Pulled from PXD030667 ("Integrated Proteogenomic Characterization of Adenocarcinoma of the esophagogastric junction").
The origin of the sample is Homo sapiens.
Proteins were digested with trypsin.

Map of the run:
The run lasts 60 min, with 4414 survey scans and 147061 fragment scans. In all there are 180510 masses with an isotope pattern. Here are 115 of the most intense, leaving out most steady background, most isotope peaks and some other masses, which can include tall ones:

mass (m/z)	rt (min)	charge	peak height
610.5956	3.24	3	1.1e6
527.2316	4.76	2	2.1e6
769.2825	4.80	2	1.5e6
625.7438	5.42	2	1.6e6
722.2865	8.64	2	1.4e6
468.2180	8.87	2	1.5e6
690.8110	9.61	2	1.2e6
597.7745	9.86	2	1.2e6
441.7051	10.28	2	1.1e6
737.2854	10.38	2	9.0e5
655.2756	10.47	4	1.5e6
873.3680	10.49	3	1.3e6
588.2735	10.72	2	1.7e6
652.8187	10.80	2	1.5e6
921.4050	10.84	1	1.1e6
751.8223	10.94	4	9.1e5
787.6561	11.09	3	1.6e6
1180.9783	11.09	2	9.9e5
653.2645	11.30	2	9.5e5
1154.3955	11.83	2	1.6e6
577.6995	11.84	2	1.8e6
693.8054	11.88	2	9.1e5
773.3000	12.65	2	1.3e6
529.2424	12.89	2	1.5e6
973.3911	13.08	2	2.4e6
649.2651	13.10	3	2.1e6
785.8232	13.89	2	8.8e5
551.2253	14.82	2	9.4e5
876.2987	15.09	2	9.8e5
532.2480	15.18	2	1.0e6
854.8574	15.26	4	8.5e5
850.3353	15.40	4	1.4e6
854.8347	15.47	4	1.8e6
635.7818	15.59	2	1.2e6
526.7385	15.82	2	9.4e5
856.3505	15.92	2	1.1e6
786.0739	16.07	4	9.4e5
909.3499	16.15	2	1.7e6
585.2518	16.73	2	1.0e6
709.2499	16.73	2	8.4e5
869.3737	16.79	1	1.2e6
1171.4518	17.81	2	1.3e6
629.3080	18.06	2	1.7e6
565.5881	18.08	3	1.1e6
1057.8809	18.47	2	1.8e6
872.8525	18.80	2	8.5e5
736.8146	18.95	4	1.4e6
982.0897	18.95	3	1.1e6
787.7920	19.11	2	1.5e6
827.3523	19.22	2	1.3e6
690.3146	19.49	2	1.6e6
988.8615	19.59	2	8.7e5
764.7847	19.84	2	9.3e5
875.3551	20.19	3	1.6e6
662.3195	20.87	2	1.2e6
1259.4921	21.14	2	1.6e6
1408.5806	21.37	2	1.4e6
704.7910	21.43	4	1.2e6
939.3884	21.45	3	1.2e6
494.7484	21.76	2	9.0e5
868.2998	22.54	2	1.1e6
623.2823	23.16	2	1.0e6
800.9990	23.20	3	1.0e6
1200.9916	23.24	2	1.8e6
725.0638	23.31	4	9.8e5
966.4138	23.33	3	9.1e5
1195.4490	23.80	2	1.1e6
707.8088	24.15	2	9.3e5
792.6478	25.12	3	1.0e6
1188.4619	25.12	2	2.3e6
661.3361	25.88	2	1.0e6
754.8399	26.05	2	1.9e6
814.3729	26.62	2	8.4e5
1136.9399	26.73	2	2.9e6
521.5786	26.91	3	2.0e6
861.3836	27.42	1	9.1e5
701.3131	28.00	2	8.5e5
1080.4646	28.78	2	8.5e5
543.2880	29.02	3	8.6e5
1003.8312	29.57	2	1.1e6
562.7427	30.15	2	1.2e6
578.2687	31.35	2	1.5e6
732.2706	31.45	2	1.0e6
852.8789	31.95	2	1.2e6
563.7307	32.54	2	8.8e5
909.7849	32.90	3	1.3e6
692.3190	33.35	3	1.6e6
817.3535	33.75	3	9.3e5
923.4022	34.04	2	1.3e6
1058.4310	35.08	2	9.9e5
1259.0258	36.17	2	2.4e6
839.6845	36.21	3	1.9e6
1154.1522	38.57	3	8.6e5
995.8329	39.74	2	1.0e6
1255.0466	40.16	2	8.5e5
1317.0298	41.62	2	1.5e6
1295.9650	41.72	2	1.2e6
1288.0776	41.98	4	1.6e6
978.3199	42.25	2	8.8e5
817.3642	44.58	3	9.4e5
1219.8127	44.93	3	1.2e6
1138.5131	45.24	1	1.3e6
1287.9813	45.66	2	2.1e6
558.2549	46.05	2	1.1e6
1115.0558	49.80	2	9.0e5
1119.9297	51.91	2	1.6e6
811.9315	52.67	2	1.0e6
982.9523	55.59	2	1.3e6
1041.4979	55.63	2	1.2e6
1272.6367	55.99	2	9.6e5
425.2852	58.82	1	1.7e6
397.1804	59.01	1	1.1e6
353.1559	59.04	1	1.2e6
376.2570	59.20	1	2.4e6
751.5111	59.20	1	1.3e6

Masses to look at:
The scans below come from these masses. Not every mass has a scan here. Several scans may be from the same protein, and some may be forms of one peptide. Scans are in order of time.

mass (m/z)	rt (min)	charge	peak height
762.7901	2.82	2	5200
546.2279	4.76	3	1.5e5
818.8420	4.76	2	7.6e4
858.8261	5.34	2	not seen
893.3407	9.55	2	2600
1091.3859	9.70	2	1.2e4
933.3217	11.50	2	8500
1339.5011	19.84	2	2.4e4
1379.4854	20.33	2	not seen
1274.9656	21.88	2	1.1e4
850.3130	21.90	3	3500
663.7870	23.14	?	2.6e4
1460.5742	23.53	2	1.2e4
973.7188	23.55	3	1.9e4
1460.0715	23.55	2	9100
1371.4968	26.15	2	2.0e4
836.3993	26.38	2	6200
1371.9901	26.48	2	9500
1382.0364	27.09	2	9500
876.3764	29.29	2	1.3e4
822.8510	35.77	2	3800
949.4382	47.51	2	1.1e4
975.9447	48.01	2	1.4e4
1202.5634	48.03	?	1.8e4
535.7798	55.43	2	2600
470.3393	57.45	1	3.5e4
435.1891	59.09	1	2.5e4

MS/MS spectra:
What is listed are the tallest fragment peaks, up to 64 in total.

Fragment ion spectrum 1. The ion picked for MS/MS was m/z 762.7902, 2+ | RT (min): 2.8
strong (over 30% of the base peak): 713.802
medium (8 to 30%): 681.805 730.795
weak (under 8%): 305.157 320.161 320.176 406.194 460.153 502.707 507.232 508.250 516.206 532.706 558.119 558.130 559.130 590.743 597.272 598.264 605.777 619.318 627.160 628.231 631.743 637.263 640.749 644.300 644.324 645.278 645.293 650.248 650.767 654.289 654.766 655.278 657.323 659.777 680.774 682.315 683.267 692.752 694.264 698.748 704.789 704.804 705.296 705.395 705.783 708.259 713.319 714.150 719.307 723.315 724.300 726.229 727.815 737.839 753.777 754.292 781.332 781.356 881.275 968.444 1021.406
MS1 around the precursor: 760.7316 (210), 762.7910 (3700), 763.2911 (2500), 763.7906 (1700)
Peak annotations: 406.194: y4; 507.232: y5; 644.300: y6; 781.356: y7; 605.777: y11^2; 558.130: b4; 881.275: b7; 597.272: y11-NH3^2; 680.774: y12-NH3^2; 460.153: b4-H3PO4; 627.160: b5-H2O; 726.229: b6-H2O; 1021.406: b9-H3PO4; 640.749: b12-H3PO4^2; 713.802: parent-H3PO4^2; 730.795: parent-CH4SO^2; 753.777: parent-H2O^2; 754.292: parent-NH3^2
Call: M[Oxidation]S[Phospho]QDSVHHTSGDK
Chance of being right: 98%
Other candidates: n/a

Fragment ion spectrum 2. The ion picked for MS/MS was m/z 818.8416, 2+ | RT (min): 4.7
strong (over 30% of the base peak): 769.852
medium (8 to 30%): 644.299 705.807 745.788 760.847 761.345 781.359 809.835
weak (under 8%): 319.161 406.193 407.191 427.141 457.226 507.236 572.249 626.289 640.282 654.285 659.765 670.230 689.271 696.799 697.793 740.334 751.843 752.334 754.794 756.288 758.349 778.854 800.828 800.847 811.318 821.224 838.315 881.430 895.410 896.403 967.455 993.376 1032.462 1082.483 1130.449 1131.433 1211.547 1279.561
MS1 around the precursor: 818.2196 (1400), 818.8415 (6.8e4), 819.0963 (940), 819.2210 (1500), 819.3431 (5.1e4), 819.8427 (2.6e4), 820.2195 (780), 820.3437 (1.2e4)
Against scan 1, this peptide measures about 112.10 Da heavier. The peaks in common include that scan's y4, y5, y6 and y7. Shifted by that mass: scan 1's b4 to 670.230 (b5 here), b7 to 993.376 (b8 here).
Peak annotations: 319.161: y3; 406.193: y4; 507.236: y5; 644.299: y6; 781.359: y7; 967.455: y9; 1082.483: y10; 689.271: y12^2; 754.794: y13^2; 427.141: b3; 670.230: b5; 993.376: b8; 1130.449: b9; 659.765: b11^2; 745.788: b13^2; 626.289: y6-H2O; 1279.561: y12-H3PO4; 640.282: y12-H3PO4^2; 705.807: y13-H3PO4^2; 457.226: b4-H3PO4; 572.249: b5-H3PO4; 758.349: b7-H3PO4; 838.315: b7-H2O; 895.410: b8-H3PO4; 1032.462: b9-H3PO4; 696.799: b13-H3PO4^2; 769.852: parent-H3PO4^2; 809.835: parent-H2O^2
Call: KMS[Phospho]QDSVHHTSGDK
Chance of being right: 99%
Other candidates: n/a

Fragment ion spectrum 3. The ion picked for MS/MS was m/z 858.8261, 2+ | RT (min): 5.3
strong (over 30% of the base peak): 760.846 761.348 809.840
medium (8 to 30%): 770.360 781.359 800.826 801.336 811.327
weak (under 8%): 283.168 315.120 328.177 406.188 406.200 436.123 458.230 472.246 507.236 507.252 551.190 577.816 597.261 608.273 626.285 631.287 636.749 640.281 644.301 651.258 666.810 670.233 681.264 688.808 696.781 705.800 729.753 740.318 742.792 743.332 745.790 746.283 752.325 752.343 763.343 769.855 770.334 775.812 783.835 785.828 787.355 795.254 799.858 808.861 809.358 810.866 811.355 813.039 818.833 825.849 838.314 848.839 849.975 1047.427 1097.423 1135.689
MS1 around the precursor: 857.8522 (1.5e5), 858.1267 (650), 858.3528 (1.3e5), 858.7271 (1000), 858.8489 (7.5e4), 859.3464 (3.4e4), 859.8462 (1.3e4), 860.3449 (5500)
Against scan 2, this peptide measures about 79.97 Da heavier. Shared peaks include that scan's b5, y4, y5, y6 and y7. Shifted by that mass: that scan's y9 to 1047.427.
Peak annotations: 406.188: y4; 507.236: y5; 644.301: y6; 781.359: y7; 1047.427: y9; 670.233: b5; 626.285: y6-H2O; 763.343: y7-H2O; 636.749: y11-H2O^2; 745.790: y13-H3PO4^2; 838.314: b7-H3PO4; 809.840: parent-H3PO4^2
Call: KMS[Phospho]QDS[Phospho]VHHTSGDK
Chance of being right: 90%
Other candidates: n/a

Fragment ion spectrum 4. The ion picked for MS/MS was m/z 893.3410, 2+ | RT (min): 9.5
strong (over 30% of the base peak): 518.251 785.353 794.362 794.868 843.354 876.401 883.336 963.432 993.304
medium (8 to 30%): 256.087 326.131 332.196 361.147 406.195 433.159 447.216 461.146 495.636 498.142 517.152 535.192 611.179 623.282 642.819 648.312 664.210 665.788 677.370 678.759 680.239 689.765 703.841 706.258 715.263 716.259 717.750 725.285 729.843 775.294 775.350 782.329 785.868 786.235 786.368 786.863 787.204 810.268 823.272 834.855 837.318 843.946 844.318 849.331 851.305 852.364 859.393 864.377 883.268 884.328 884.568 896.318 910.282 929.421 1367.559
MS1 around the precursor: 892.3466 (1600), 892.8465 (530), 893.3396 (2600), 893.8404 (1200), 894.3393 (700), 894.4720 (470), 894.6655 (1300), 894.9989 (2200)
Peak annotations: 332.196: y3; 447.216: y4; 518.251: y5; 775.350: y7; 876.401: y8; 963.432: y9; 1367.559: y12; 910.282: b8; 859.393: y8-NH3; 993.304: b9-H2O; 884.328: parent-H2O^2; 461.146: int(SEDE)
Call: SDSEDEC[Carbamidomethyl]STQEADGQK
Chance of being right: 90%
Other candidates: n/a

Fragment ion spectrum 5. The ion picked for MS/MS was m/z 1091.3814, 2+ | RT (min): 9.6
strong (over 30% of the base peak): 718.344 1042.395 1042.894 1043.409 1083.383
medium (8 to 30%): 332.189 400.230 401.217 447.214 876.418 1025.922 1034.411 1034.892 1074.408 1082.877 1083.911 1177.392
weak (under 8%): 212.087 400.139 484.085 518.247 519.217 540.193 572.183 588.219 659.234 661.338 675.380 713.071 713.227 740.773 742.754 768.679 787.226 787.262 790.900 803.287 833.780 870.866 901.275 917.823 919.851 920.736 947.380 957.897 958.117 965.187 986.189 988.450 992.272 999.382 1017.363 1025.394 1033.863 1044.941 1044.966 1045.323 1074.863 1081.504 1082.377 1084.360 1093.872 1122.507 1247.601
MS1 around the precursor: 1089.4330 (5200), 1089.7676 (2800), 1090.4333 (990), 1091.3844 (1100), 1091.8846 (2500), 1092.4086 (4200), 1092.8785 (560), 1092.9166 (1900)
Peak annotations: 332.189: y3; 447.214: y4; 518.247: y5; 876.418: y8; 588.219: b5-H3PO4; 1042.395: parent-H3PO4^2; 1082.377: parent-H2O^2; 1082.877: parent-NH3^2; 1042.894: parent-H3PO4^2 13C
Call: C[Carbamidomethyl]RSDS[Phospho]EDEC[Carbamidomethyl]STQEADGQK
Chance of being right: 45%
Other candidates: C[Carbamidomethyl]RS[Phospho]DSEDEC[Carbamidomethyl]STQEADGQK (30%); C[Carbamidomethyl]RSDSEDEC[Carbamidomethyl]S[Phospho]TQEADGQK (10%); another sequence or form (15%)
Positional isomers that this scan does not fully resolve.

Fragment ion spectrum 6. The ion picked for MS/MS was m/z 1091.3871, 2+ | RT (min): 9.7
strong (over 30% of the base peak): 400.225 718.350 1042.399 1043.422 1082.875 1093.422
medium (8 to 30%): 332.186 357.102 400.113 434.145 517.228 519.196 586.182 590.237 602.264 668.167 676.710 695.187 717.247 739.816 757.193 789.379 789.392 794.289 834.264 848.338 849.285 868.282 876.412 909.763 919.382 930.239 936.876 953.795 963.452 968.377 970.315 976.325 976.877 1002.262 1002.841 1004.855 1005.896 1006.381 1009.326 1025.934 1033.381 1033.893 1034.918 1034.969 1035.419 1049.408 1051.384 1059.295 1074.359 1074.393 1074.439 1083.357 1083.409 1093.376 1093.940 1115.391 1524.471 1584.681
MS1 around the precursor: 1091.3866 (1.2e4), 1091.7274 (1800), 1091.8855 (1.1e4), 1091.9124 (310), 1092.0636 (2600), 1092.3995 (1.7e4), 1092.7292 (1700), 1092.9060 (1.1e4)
Peak annotations: 332.186: y3; 876.412: y8; 963.452: y9; 519.196: b4; 1059.295: b8; 868.282: b14^2; 1002.841: y17-NH3^2; 1009.326: b17-H2O^2; 1042.399: parent-H3PO4^2; 1082.875: parent-NH3^2
Call: C[Carbamidomethyl]RSDS[Phospho]EDEC[Carbamidomethyl]STQEADGQK
Chance of being right: 80%
Other candidates: C[Carbamidomethyl]RS[Phospho]DSEDEC[Carbamidomethyl]STQEADGQK (5%); another sequence or form (15%)
Positional isomers that this scan does not fully resolve.

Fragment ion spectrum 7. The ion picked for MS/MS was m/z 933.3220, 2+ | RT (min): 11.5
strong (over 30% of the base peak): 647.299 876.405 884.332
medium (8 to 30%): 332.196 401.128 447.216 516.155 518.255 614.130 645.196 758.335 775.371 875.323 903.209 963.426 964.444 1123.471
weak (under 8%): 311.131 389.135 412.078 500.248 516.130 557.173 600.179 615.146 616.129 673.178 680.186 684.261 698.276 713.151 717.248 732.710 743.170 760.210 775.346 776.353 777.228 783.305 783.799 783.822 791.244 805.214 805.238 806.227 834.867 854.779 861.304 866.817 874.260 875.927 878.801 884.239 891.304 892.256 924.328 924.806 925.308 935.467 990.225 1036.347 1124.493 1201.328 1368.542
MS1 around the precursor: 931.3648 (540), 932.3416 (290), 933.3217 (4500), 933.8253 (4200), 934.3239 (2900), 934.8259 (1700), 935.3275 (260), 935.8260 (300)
Compared with scan 4, this peptide measures about 79.96 Da heavier. Recurring here: that scan's y3, y4, y5, y7, y8 and y9. Moved by the same mass: that scan's b8 to 990.225.
Peak annotations: 332.196: y3; 447.216: y4; 518.255: y5; 647.299: y6; 775.346: y7; 876.405: y8; 963.426: y9; 1123.471: y10; 684.261: y12^2; 614.130: b5; 743.170: b6; 903.209: b7; 990.225: b8; 500.248: y5-H2O; 758.335: y7-NH3; 783.305: y14-H3PO4^2; 401.128: b4-H3PO4; 516.155: b5-H3PO4; 645.196: b6-H3PO4; 805.238: b7-H3PO4; 892.256: b8-H3PO4; 1201.328: b10-H2O; 884.332: parent-H3PO4^2; 924.328: parent-H2O^2; 924.806: parent-NH3^2; 925.308: parent-NH3^2 13C
Call: SDS[Phospho]EDEC[Carbamidomethyl]STQEADGQK
Chance of being right: 85%
Other candidates: S[Phospho]DSEDEC[Carbamidomethyl]STQEADGQK (15%)
Positional isomers that this scan does not fully resolve.

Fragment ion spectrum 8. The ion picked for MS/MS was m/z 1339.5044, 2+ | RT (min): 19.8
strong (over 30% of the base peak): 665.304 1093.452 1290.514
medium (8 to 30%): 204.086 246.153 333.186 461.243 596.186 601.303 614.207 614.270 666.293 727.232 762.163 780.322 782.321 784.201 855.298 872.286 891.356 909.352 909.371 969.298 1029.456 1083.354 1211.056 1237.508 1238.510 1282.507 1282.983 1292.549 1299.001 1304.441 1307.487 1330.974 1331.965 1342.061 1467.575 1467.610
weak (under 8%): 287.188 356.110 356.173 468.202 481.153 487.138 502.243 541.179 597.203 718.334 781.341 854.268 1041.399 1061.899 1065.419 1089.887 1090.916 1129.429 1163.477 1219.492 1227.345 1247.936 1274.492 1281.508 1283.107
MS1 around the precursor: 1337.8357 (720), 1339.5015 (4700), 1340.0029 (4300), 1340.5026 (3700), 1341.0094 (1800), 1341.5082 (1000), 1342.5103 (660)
Peak annotations: 246.153: y2; 333.186: y3; 461.243: y4; 665.304: y6; 780.322: y7; 909.371: y8; 1093.452: y10; 1237.508: y12; 1467.610: y14; 1089.887: y21^2; 1282.983: y24^2; 614.270: b6; 601.303: y6-CH4SO; 891.356: y8-H2O; 1029.456: y10-CH4SO; 1163.477: y11-NH3; 1219.492: y12-H2O; 1290.514: parent-H3PO4^2; 1330.974: parent-NH3^2; 1238.510: y12 13C
Call: LQEEGGGS[Phospho]DEEETGSPSEDGM[Oxidation]QSAR
Chance of being right: 70%
Other candidates: LQEEGGGSDEEET[Phospho]GSPSEDGM[Oxidation]QSAR (20%); LQEEGGGSDEEETGS[Phospho]PSEDGM[Oxidation]QSAR (10%)
Positional isomers that this scan does not fully resolve.

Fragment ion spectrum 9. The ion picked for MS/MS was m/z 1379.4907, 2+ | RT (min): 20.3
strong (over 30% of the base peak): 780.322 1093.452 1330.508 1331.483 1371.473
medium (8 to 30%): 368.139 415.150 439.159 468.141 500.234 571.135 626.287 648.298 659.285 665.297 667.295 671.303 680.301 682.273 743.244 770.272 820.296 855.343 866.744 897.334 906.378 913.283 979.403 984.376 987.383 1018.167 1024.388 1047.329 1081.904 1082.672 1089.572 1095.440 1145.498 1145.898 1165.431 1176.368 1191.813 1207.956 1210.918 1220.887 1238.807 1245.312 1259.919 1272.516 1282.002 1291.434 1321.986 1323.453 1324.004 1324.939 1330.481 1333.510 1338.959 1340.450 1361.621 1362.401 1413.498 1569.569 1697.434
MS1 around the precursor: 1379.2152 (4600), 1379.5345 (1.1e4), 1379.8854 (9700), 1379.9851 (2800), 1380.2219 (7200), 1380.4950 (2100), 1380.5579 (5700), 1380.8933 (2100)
Peak annotations: 665.297: y6; 780.322: y7; 1093.452: y10; 500.234: b4; 671.303: b7; 855.343: b9-H2O; 984.376: b10-H2O; 1330.508: parent-H3PO4^2
Call: LQEEGGGSDEEET[Phospho]GS[Phospho]PSEDGM[Oxidation]QSAR
Chance of being right: 30%
Other candidates: LQEEGGGS[Phospho]DEEETGS[Phospho]PSEDGM[Oxidation]QSAR (25%); another sequence or form (45%)
Positional isomers that this scan does not fully resolve.

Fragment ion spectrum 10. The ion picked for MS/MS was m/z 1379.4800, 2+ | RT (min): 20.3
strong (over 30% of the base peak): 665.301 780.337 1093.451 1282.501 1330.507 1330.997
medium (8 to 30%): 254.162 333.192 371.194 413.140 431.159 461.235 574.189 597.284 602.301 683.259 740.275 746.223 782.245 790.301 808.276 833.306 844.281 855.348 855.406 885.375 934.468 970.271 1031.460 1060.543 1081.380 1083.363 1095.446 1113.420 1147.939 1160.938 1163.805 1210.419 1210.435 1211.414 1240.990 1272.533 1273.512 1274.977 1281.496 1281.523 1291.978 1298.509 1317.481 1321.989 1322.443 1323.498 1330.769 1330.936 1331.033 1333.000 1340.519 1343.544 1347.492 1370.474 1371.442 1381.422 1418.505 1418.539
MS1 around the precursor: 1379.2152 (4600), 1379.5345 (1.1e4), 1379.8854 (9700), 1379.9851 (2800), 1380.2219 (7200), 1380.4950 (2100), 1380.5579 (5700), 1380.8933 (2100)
Peak annotations: 333.192: y3; 665.301: y6; 780.337: y7; 1093.451: y10; 1317.481: y12; 1418.539: y13; 371.194: b3; 1211.414: b11; 855.348: b9-H3PO4; 1113.420: b11-H3PO4; 1322.443: b12-H2O; 1343.544: b13-H3PO4; 1330.507: parent-H3PO4^2; 1347.492: parent-CH4SO^2; 1370.474: parent-H2O^2; 1330.997: parent-H3PO4^2 13C
Call: LQEEGGGS[Phospho]DEEETGS[Phospho]PSEDGM[Oxidation]QSAR
Chance of being right: 85%
Other candidates: another sequence or form (15%)

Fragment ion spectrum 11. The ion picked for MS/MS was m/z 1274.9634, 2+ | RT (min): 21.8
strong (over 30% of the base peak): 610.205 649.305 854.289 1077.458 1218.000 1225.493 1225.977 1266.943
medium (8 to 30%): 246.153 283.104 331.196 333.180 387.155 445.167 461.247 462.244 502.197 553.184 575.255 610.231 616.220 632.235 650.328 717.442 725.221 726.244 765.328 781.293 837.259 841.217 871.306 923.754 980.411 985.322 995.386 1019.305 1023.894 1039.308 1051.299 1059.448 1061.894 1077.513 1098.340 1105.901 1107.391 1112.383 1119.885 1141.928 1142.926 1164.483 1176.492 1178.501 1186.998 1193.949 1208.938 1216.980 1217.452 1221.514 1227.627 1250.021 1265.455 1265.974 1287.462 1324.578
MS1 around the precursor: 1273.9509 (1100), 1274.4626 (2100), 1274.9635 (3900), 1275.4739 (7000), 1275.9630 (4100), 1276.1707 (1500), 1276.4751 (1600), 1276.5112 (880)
Peak annotations: 246.153: y2; 461.247: y4; 649.305: y6; 980.411: y9; 1077.458: y10; 1164.483: y11; 1221.514: y12; 387.155: b3; 575.255: y5-NH3; 1059.448: y10-H2O; 871.306: b9-H2O; 1287.462: b13-H3PO4; 1225.977: parent-H3PO4^2; 1265.974: parent-H2O^2
Call: QEEGGGSDEEET[Phospho]GSPSEDGMQSAR
Chance of being right: 50%
Other candidates: QEEGGGS[Phospho]DEEETGSPSEDGMQSAR (35%)
Positional isomers that this scan does not fully resolve.

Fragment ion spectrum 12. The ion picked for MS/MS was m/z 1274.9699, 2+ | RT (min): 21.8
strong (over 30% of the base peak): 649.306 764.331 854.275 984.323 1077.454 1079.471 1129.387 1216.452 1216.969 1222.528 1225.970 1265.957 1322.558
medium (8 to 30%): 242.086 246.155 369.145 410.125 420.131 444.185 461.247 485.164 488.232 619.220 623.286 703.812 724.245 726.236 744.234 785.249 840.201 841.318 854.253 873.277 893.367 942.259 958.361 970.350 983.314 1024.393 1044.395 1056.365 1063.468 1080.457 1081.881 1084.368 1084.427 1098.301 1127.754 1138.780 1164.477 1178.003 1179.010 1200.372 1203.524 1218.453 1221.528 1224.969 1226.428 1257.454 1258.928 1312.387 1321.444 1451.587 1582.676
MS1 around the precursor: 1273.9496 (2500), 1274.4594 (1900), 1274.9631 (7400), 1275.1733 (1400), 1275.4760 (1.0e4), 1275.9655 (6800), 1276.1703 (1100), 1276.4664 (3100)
Peak annotations: 246.155: y2; 461.247: y4; 649.306: y6; 764.331: y7; 893.367: y8; 1077.454: y10; 1164.477: y11; 1221.528: y12; 1322.558: y13; 1451.587: y14; 1081.881: y21^2; 1098.301: b10; 1203.524: y12-H2O; 1044.395: y20-H2O^2; 369.145: b3-H2O; 1129.387: b11-H3PO4; 1225.970: parent-H3PO4^2; 1265.957: parent-H2O^2; 1222.528: y12 13C
Call: QEEGGGS[Phospho]DEEETGSPSEDGMQSAR
Chance of being right: 90%
Other candidates: n/a

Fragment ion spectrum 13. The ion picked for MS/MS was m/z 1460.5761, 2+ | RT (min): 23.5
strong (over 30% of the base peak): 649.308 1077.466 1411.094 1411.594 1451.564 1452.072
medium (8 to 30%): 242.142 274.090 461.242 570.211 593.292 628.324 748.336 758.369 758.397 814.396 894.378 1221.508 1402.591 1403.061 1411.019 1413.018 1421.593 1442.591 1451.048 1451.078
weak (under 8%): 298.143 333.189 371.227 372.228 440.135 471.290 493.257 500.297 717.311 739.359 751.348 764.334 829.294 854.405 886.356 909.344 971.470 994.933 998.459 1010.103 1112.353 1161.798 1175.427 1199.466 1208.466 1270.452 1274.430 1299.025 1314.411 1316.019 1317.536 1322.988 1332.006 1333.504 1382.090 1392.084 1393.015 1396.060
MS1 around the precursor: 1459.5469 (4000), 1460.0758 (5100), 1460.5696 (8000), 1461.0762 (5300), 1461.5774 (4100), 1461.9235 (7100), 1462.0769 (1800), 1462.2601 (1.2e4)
Peak annotations: 333.189: y3; 461.242: y4; 649.308: y6; 764.334: y7; 1077.466: y10; 1221.508: y12; 371.227: b3; 628.324: b5; 814.396: b7; 717.311: y14-H3PO4^2; 1322.988: y25-NH3^2; 739.359: b6-H2O; 854.405: b8-NH3; 998.459: b10-NH3; 1411.094: parent-H3PO4^2; 1451.078: parent-H2O^2; 1451.564: parent-NH3^2; 1411.594: parent-H3PO4^2 13C; 1452.072: parent-NH3^2 13C
Call: EKLQEEGGGSDEEET[Phospho]GSPSEDGMQSAR with an M+1 precursor
Chance of being right: 50%
Other candidates: EKLQEEGGGS[Phospho]DEEETGSPSEDGMQSAR with an M+1 precursor (30%); EKLQEEGGGSDEEETGS[Phospho]PSEDGMQSAR with an M+1 precursor (5%)
Positional isomers that this scan does not fully resolve.

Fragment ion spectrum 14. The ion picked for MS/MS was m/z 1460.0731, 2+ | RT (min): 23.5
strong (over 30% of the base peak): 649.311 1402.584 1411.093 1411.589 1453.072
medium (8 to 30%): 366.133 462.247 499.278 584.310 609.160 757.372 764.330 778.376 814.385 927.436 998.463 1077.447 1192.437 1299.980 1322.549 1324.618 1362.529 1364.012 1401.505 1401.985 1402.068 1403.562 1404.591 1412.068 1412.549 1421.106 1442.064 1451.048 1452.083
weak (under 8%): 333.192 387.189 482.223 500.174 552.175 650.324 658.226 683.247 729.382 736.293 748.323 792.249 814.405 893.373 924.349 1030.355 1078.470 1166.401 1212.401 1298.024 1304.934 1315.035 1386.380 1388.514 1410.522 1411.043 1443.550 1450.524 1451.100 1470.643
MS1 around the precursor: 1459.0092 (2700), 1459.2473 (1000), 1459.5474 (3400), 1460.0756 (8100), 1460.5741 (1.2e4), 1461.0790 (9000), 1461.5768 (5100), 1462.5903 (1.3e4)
Compared with scan 12, the neutral mass is about 370.21 Da heavier. Recurring here: scan 12's y6, y7, y8, y10 and y13.
Peak annotations: 333.192: y3; 649.311: y6; 764.330: y7; 893.373: y8; 1077.447: y10; 1322.549: y13; 499.278: b4; 757.372: b6; 814.385: b7; 1192.437: b11-H2O; 1450.524: b13-H2O; 1364.012: b26-H2O^2; 1411.093: parent-H3PO4^2; 1451.048: parent-H2O^2; 1411.589: parent-H3PO4^2 13C
Call: EKLQEEGGGS[Phospho]DEEETGSPSEDGMQSAR
Chance of being right: 85%
Other candidates: another sequence or form (15%)

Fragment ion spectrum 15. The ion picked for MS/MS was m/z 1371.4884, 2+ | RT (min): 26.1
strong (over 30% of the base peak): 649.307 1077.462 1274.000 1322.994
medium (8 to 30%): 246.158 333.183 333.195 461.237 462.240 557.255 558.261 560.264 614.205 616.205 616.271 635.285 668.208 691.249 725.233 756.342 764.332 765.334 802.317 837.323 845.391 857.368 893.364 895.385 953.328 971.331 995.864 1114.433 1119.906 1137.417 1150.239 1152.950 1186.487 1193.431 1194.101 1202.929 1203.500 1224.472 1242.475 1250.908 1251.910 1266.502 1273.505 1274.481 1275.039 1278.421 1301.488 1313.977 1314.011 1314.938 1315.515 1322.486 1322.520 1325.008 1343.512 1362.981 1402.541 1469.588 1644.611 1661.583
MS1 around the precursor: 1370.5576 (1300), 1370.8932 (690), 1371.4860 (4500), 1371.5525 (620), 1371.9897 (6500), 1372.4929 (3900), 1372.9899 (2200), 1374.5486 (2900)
Against scan 10, the neutral mass is about 15.98 Da lighter. Recurring here: that scan's y3. Shifted by that mass: that scan's y6 to 649.307, y10 to 1077.462, y12 to 1301.488, y13 to 1402.541.
Peak annotations: 246.158: y2; 333.183: y3; 461.237: y4; 649.307: y6; 764.332: y7; 893.364: y8; 1077.462: y10; 1301.488: y12; 1402.541: y13; 1250.908: y23^2; 1314.938: y24^2; 557.255: b5; 953.328: b9; 1203.500: y12-H3PO4; 1137.417: y22-H3PO4^2; 1242.475: b12-H3PO4; 1343.512: b13-H3PO4; 1322.520: parent-H3PO4^2; 1362.981: parent-NH3^2
Call: LQEEGGGS[Phospho]DEEETGS[Phospho]PSEDGMQSAR
Chance of being right: 90%
Other candidates: LQEEGGGSDEEET[Phospho]GS[Phospho]PSEDGMQSAR (10%)
Positional isomers that this scan does not fully resolve.

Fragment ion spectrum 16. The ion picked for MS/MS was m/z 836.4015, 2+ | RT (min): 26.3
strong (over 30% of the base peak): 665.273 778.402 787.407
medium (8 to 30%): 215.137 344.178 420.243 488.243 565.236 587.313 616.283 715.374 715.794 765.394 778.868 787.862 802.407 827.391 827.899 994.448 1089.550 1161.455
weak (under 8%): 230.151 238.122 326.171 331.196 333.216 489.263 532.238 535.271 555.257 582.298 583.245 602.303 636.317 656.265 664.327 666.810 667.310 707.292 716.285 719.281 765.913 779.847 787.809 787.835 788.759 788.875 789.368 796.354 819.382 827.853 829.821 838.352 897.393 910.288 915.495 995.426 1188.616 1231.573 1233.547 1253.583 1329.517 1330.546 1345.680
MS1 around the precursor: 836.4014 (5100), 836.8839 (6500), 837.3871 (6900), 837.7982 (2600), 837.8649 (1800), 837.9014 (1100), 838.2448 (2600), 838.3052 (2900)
Peak annotations: 488.243: y4; 587.313: y5; 715.374: y6; 802.407: y7; 915.495: y8; 1089.550: y10; 1188.616: y11; 230.151: b2; 583.245: b5; 565.236: b5-H2O; 1253.583: b12-H2O; 787.407: parent-H3PO4^2; 827.391: parent-H2O^2; 827.899: parent-NH3^2
Call: KTS[Phospho]SVSSISQVSPER
Chance of being right: 65%
Other candidates: KTSS[Phospho]VSSISQVSPER (20%); KT[Phospho]SSVSSISQVSPER (10%)
Positional isomers that this scan does not fully resolve.

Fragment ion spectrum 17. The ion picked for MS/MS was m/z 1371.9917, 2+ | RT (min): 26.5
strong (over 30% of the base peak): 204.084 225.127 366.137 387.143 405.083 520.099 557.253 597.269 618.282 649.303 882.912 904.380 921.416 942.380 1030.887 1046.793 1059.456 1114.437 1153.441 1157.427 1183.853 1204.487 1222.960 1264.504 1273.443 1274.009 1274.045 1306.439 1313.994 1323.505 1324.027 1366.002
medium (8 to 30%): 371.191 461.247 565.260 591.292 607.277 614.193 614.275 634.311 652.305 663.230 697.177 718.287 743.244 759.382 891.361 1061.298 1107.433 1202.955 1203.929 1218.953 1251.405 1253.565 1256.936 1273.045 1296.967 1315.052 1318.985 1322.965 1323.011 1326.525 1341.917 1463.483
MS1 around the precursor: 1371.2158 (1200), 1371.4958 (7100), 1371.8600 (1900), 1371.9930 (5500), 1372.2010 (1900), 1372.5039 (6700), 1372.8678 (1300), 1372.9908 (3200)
Peak annotations: 461.247: y4; 649.303: y6; 1157.427: y10; 371.191: b3; 557.253: b5; 614.275: b6; 1059.456: y10-H3PO4
Call: LQEEGGGSDEEETGS[Phospho]PS[Phospho]EDGMQSAR with an M+1 precursor
Chance of being right: 65%
Other candidates: LQEEGGGSDEEET[Phospho]GSPS[Phospho]EDGMQSAR with an M+1 precursor (20%); another sequence or form (15%)
Positional isomers that this scan does not fully resolve.

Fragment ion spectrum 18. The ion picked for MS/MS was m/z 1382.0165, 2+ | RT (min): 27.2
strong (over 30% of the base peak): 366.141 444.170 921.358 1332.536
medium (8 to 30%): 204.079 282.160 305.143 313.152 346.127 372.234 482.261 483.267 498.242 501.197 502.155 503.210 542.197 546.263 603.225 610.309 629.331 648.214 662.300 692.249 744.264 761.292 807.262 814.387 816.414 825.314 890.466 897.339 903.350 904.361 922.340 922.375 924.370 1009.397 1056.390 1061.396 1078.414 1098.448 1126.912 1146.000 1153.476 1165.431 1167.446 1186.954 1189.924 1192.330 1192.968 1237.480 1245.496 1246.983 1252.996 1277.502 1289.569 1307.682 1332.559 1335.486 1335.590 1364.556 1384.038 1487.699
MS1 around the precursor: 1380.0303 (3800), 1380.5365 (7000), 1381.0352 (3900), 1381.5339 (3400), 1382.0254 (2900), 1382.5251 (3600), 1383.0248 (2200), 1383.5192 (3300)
Peak annotations: 305.143: y3; 921.358: y9; 814.387: b7; 1078.414: b20^2; 903.350: y9-H2O; 1277.502: y13-H3PO4; 482.261: b4-NH3; 610.309: b5-H2O; 1126.912: b21-H2O^2
Call: EKLQEEGGGSDEEETGS[Phospho]PSEDGMQSA
Chance of being right: 35%
Other candidates: EKLQEEGGGS[Phospho]DEEETGSPSEDGMQSA (10%); EKLQEEGGGSDEEET[Phospho]GSPSEDGMQSA (10%); another sequence or form (45%)
Positional isomers that this scan does not fully resolve.

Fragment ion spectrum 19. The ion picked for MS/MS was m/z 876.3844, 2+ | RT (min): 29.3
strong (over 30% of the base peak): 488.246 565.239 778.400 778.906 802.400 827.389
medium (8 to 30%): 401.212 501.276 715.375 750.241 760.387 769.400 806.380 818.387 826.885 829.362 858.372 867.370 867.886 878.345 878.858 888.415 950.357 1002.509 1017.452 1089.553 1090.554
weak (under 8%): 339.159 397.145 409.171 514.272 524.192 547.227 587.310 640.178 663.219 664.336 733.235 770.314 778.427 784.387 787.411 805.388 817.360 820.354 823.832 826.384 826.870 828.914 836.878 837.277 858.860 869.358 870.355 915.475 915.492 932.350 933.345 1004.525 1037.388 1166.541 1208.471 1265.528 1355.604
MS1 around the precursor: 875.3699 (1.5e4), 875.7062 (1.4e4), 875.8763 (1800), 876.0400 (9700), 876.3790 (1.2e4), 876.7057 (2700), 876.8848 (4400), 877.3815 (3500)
Peak annotations: 401.212: y3; 488.246: y4; 587.310: y5; 715.375: y6; 802.400: y7; 915.492: y8; 1002.509: y9; 1089.553: y10; 1355.604: y12; 397.145: b3; 663.219: b5; 750.241: b6; 837.277: b7; 950.357: b8; 1037.388: b9; 784.387: y7-H2O; 565.239: b5-H3PO4; 733.235: b6-NH3; 932.350: b8-H2O; 933.345: b8-NH3; 1166.541: b11-H3PO4; 827.389: parent-H3PO4^2; 867.370: parent-H2O^2; 867.886: parent-NH3^2; 1090.554: y10 13C
Call: KTS[Phospho]S[Phospho]VSSISQVSPER
Chance of being right: 70%
Other candidates: KT[Phospho]SS[Phospho]VSSISQVSPER (25%); KT[Phospho]S[Phospho]SVSSISQVSPER (5%)
Positional isomers that this scan does not fully resolve.

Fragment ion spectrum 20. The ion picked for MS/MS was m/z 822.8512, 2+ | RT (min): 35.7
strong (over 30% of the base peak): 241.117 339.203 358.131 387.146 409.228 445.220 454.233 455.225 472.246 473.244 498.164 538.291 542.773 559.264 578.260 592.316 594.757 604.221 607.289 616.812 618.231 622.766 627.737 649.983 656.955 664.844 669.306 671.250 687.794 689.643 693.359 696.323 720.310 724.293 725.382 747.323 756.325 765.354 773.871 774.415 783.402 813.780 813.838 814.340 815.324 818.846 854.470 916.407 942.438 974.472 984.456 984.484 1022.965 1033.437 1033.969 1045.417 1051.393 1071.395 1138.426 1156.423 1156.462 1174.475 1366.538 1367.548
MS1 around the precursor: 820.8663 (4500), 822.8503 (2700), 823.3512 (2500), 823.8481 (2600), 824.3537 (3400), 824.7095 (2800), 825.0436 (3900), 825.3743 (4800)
Peak annotations: 671.250: y5; 1045.417: y9; 765.354: y15^2; 472.246: b5; 974.472: b11; 1156.462: y11-NH3; 454.233: b5-H2O; 773.871: parent-H3PO4^2; 814.340: parent-NH3^2
Call: DGVSLGAVSSTEEAS[Phospho]R
Chance of being right: 45%
Other candidates: DGVSLGAVS[Phospho]STEEASR (20%); DGVS[Phospho]LGAVSSTEEASR (15%); DGVSLGAVSS[Phospho]TEEASR (5%); another sequence or form (15%)
Positional isomers that this scan does not fully resolve.

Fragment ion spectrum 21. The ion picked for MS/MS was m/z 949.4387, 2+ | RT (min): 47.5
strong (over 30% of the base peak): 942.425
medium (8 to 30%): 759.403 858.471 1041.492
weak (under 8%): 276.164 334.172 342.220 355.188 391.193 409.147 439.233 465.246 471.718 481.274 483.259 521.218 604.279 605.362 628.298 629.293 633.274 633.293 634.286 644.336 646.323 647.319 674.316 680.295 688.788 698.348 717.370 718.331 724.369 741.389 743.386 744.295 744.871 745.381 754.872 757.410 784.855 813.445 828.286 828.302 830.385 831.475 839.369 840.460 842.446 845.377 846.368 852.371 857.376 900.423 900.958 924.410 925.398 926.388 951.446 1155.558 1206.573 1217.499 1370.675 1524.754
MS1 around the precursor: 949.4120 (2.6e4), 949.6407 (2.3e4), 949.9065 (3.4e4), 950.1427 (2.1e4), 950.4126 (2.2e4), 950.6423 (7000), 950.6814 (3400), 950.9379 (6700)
Peak annotations: 276.164: y2; 391.193: y3; 633.293: y5; 845.377: y7; 942.425: y8; 471.718: y8^2; 1041.492: y9; 744.295: b6; 857.376: b7; 924.410: y8-H2O; 925.398: y8-NH3; 646.323: b6-H3PO4; 759.403: b7-H3PO4; 839.369: b7-H2O; 858.471: b8-H3PO4; 409.147: int(S[Phospho]QL)
Call: YLTAS[Phospho]QLVPPDNQDTR
Chance of being right: 70%
Other candidates: YLT[Phospho]ASQLVPPDNQDTR (20%)
Positional isomers that this scan does not fully resolve.

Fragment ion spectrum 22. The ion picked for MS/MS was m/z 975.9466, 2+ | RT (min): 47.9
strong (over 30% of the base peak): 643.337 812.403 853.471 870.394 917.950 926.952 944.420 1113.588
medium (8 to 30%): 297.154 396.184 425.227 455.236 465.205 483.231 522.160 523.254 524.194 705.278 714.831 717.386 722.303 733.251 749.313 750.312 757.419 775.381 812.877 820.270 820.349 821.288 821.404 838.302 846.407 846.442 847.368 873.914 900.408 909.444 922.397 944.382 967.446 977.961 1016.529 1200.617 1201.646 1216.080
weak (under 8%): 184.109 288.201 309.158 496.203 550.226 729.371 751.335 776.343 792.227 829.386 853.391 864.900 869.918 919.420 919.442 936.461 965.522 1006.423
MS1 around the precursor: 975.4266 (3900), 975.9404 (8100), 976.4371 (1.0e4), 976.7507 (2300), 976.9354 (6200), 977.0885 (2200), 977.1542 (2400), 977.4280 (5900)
Peak annotations: 288.201: y2; 643.337: y5; 853.471: y7; 1016.529: y8; 1113.588: y9; 1200.617: y10; 870.394: y15^2; 309.158: b3; 396.184: b4; 838.302: b8; 821.404: y15-H3PO4^2; 465.205: b5-H3PO4; 733.251: b7-H2O; 184.109: a2; 926.952: parent-H3PO4^2
Call: PNPSS[Phospho]TSSPYPLPEEIR
Chance of being right: 65%
Other candidates: PNPSST[Phospho]SSPYPLPEEIR (20%); PNPSSTS[Phospho]SPYPLPEEIR (10%)
Positional isomers that this scan does not fully resolve.

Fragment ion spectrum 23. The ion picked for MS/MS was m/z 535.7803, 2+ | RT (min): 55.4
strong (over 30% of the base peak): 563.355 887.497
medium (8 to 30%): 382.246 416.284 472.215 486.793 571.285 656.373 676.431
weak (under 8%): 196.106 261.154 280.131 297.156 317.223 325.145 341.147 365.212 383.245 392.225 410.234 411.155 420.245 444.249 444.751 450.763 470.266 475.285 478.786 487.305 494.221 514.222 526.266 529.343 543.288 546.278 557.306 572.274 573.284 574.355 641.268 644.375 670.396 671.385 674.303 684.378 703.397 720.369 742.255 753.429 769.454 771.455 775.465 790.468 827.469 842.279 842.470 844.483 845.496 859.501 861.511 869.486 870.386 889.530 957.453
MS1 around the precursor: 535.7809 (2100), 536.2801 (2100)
Peak annotations: 317.223: y3; 416.284: y4; 563.355: y5; 676.431: y6; 790.468: y7; 859.501: y8-H3PO4; 297.156: b3-H3PO4; 410.234: b4-H3PO4; 557.306: b5-H3PO4; 656.373: b6-H3PO4; 769.454: b7-H3PO4; 486.793: parent-H3PO4^2
Call: LS[Phospho]NIFVIGK
Chance of being right: 99%
Other candidates: n/a

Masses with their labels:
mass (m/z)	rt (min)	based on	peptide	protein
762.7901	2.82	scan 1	M[Oxidation]S[Phospho]QDSVHHTSGDK	SKAP2
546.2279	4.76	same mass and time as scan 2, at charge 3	KMS[Phospho]QDSVHHTSGDK	SKAP2
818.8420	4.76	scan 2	KMS[Phospho]QDSVHHTSGDK	SKAP2
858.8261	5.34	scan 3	KMS[Phospho]QDS[Phospho]VHHTSGDK	SKAP2
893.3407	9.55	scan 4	SDSEDEC[Carbamidomethyl]STQEADGQK	PI4KA (or a close relative)
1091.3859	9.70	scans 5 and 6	C[Carbamidomethyl]RSDS[Phospho]EDEC[Carbamidomethyl]STQEADGQK (site uncertain)	PI4KA (or a close relative)
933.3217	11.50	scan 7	SDS[Phospho]EDEC[Carbamidomethyl]STQEADGQK (site uncertain)	PI4KA (or a close relative)
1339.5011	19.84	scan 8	LQEEGGGS[Phospho]DEEETGSPSEDGM[Oxidation]QSAR (site uncertain)	PWP1
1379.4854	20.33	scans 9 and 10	LQEEGGGS[Phospho]DEEETGS[Phospho]PSEDGM[Oxidation]QSAR	PWP1
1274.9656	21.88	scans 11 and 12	QEEGGGS[Phospho]DEEETGSPSEDGMQSAR	PWP1
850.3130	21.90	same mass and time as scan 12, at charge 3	QEEGGGS[Phospho]DEEETGSPSEDGMQSAR	PWP1
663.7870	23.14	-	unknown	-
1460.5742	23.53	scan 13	EKLQEEGGGSDEEET[Phospho]GSPSEDGMQSAR with an M+1 precursor (site uncertain)	PWP1
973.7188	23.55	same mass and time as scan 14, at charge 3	EKLQEEGGGS[Phospho]DEEETGSPSEDGMQSAR	PWP1
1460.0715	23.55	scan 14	EKLQEEGGGS[Phospho]DEEETGSPSEDGMQSAR	PWP1
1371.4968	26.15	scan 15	LQEEGGGS[Phospho]DEEETGS[Phospho]PSEDGMQSAR (site uncertain)	PWP1
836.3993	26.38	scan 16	KTS[Phospho]SVSSISQVSPER (site uncertain)	PI4KA
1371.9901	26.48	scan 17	LQEEGGGSDEEETGS[Phospho]PS[Phospho]EDGMQSAR with an M+1 precursor (site uncertain)	PWP1
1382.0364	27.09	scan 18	EKLQEEGGGSDEEETGS[Phospho]PSEDGMQSA (only a guess)	PWP1, if the peptide is right
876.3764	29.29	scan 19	KTS[Phospho]S[Phospho]VSSISQVSPER (site uncertain)	PI4KA
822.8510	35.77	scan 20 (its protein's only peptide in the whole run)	DGVSLGAVSSTEEAS[Phospho]R (site uncertain)	SMIM1 (rests on one peptide)
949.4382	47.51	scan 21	YLTAS[Phospho]QLVPPDNQDTR (site uncertain)	PI4KA
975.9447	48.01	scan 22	PNPSS[Phospho]TSSPYPLPEEIR (site uncertain)	SKAP2
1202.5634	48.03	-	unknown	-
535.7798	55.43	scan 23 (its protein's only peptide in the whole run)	LS[Phospho]NIFVIGK	RPS4X (rests on one peptide)
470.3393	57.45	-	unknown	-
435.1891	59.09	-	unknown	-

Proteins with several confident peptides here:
- Scans 1, 2, 3 and 22: 3 peptides of Src kinase-associated phosphoprotein 2 (SKAP2, O75563). These scans cover residues 2-18 and 281-294 of its 359 residues.
- Scans 4, 5, 6, 7, 16, 19 and 21: 4 peptides of Phosphatidylinositol 4-kinase alpha (PI4KA, P42356). These scans cover residues 254-268, 1420-1435 and 1824-1841 of its 2102 residues. 2 of the peptides could also come from a close relative.
- Scans 8, 10, 11, 12, 13, 14, 15 and 17: 3 peptides of Periodic tryptophan protein 1 homolog (PWP1, Q13610). These scans cover residues 41-67 of its 501 residues. Scans 9 and 18 may belong here too.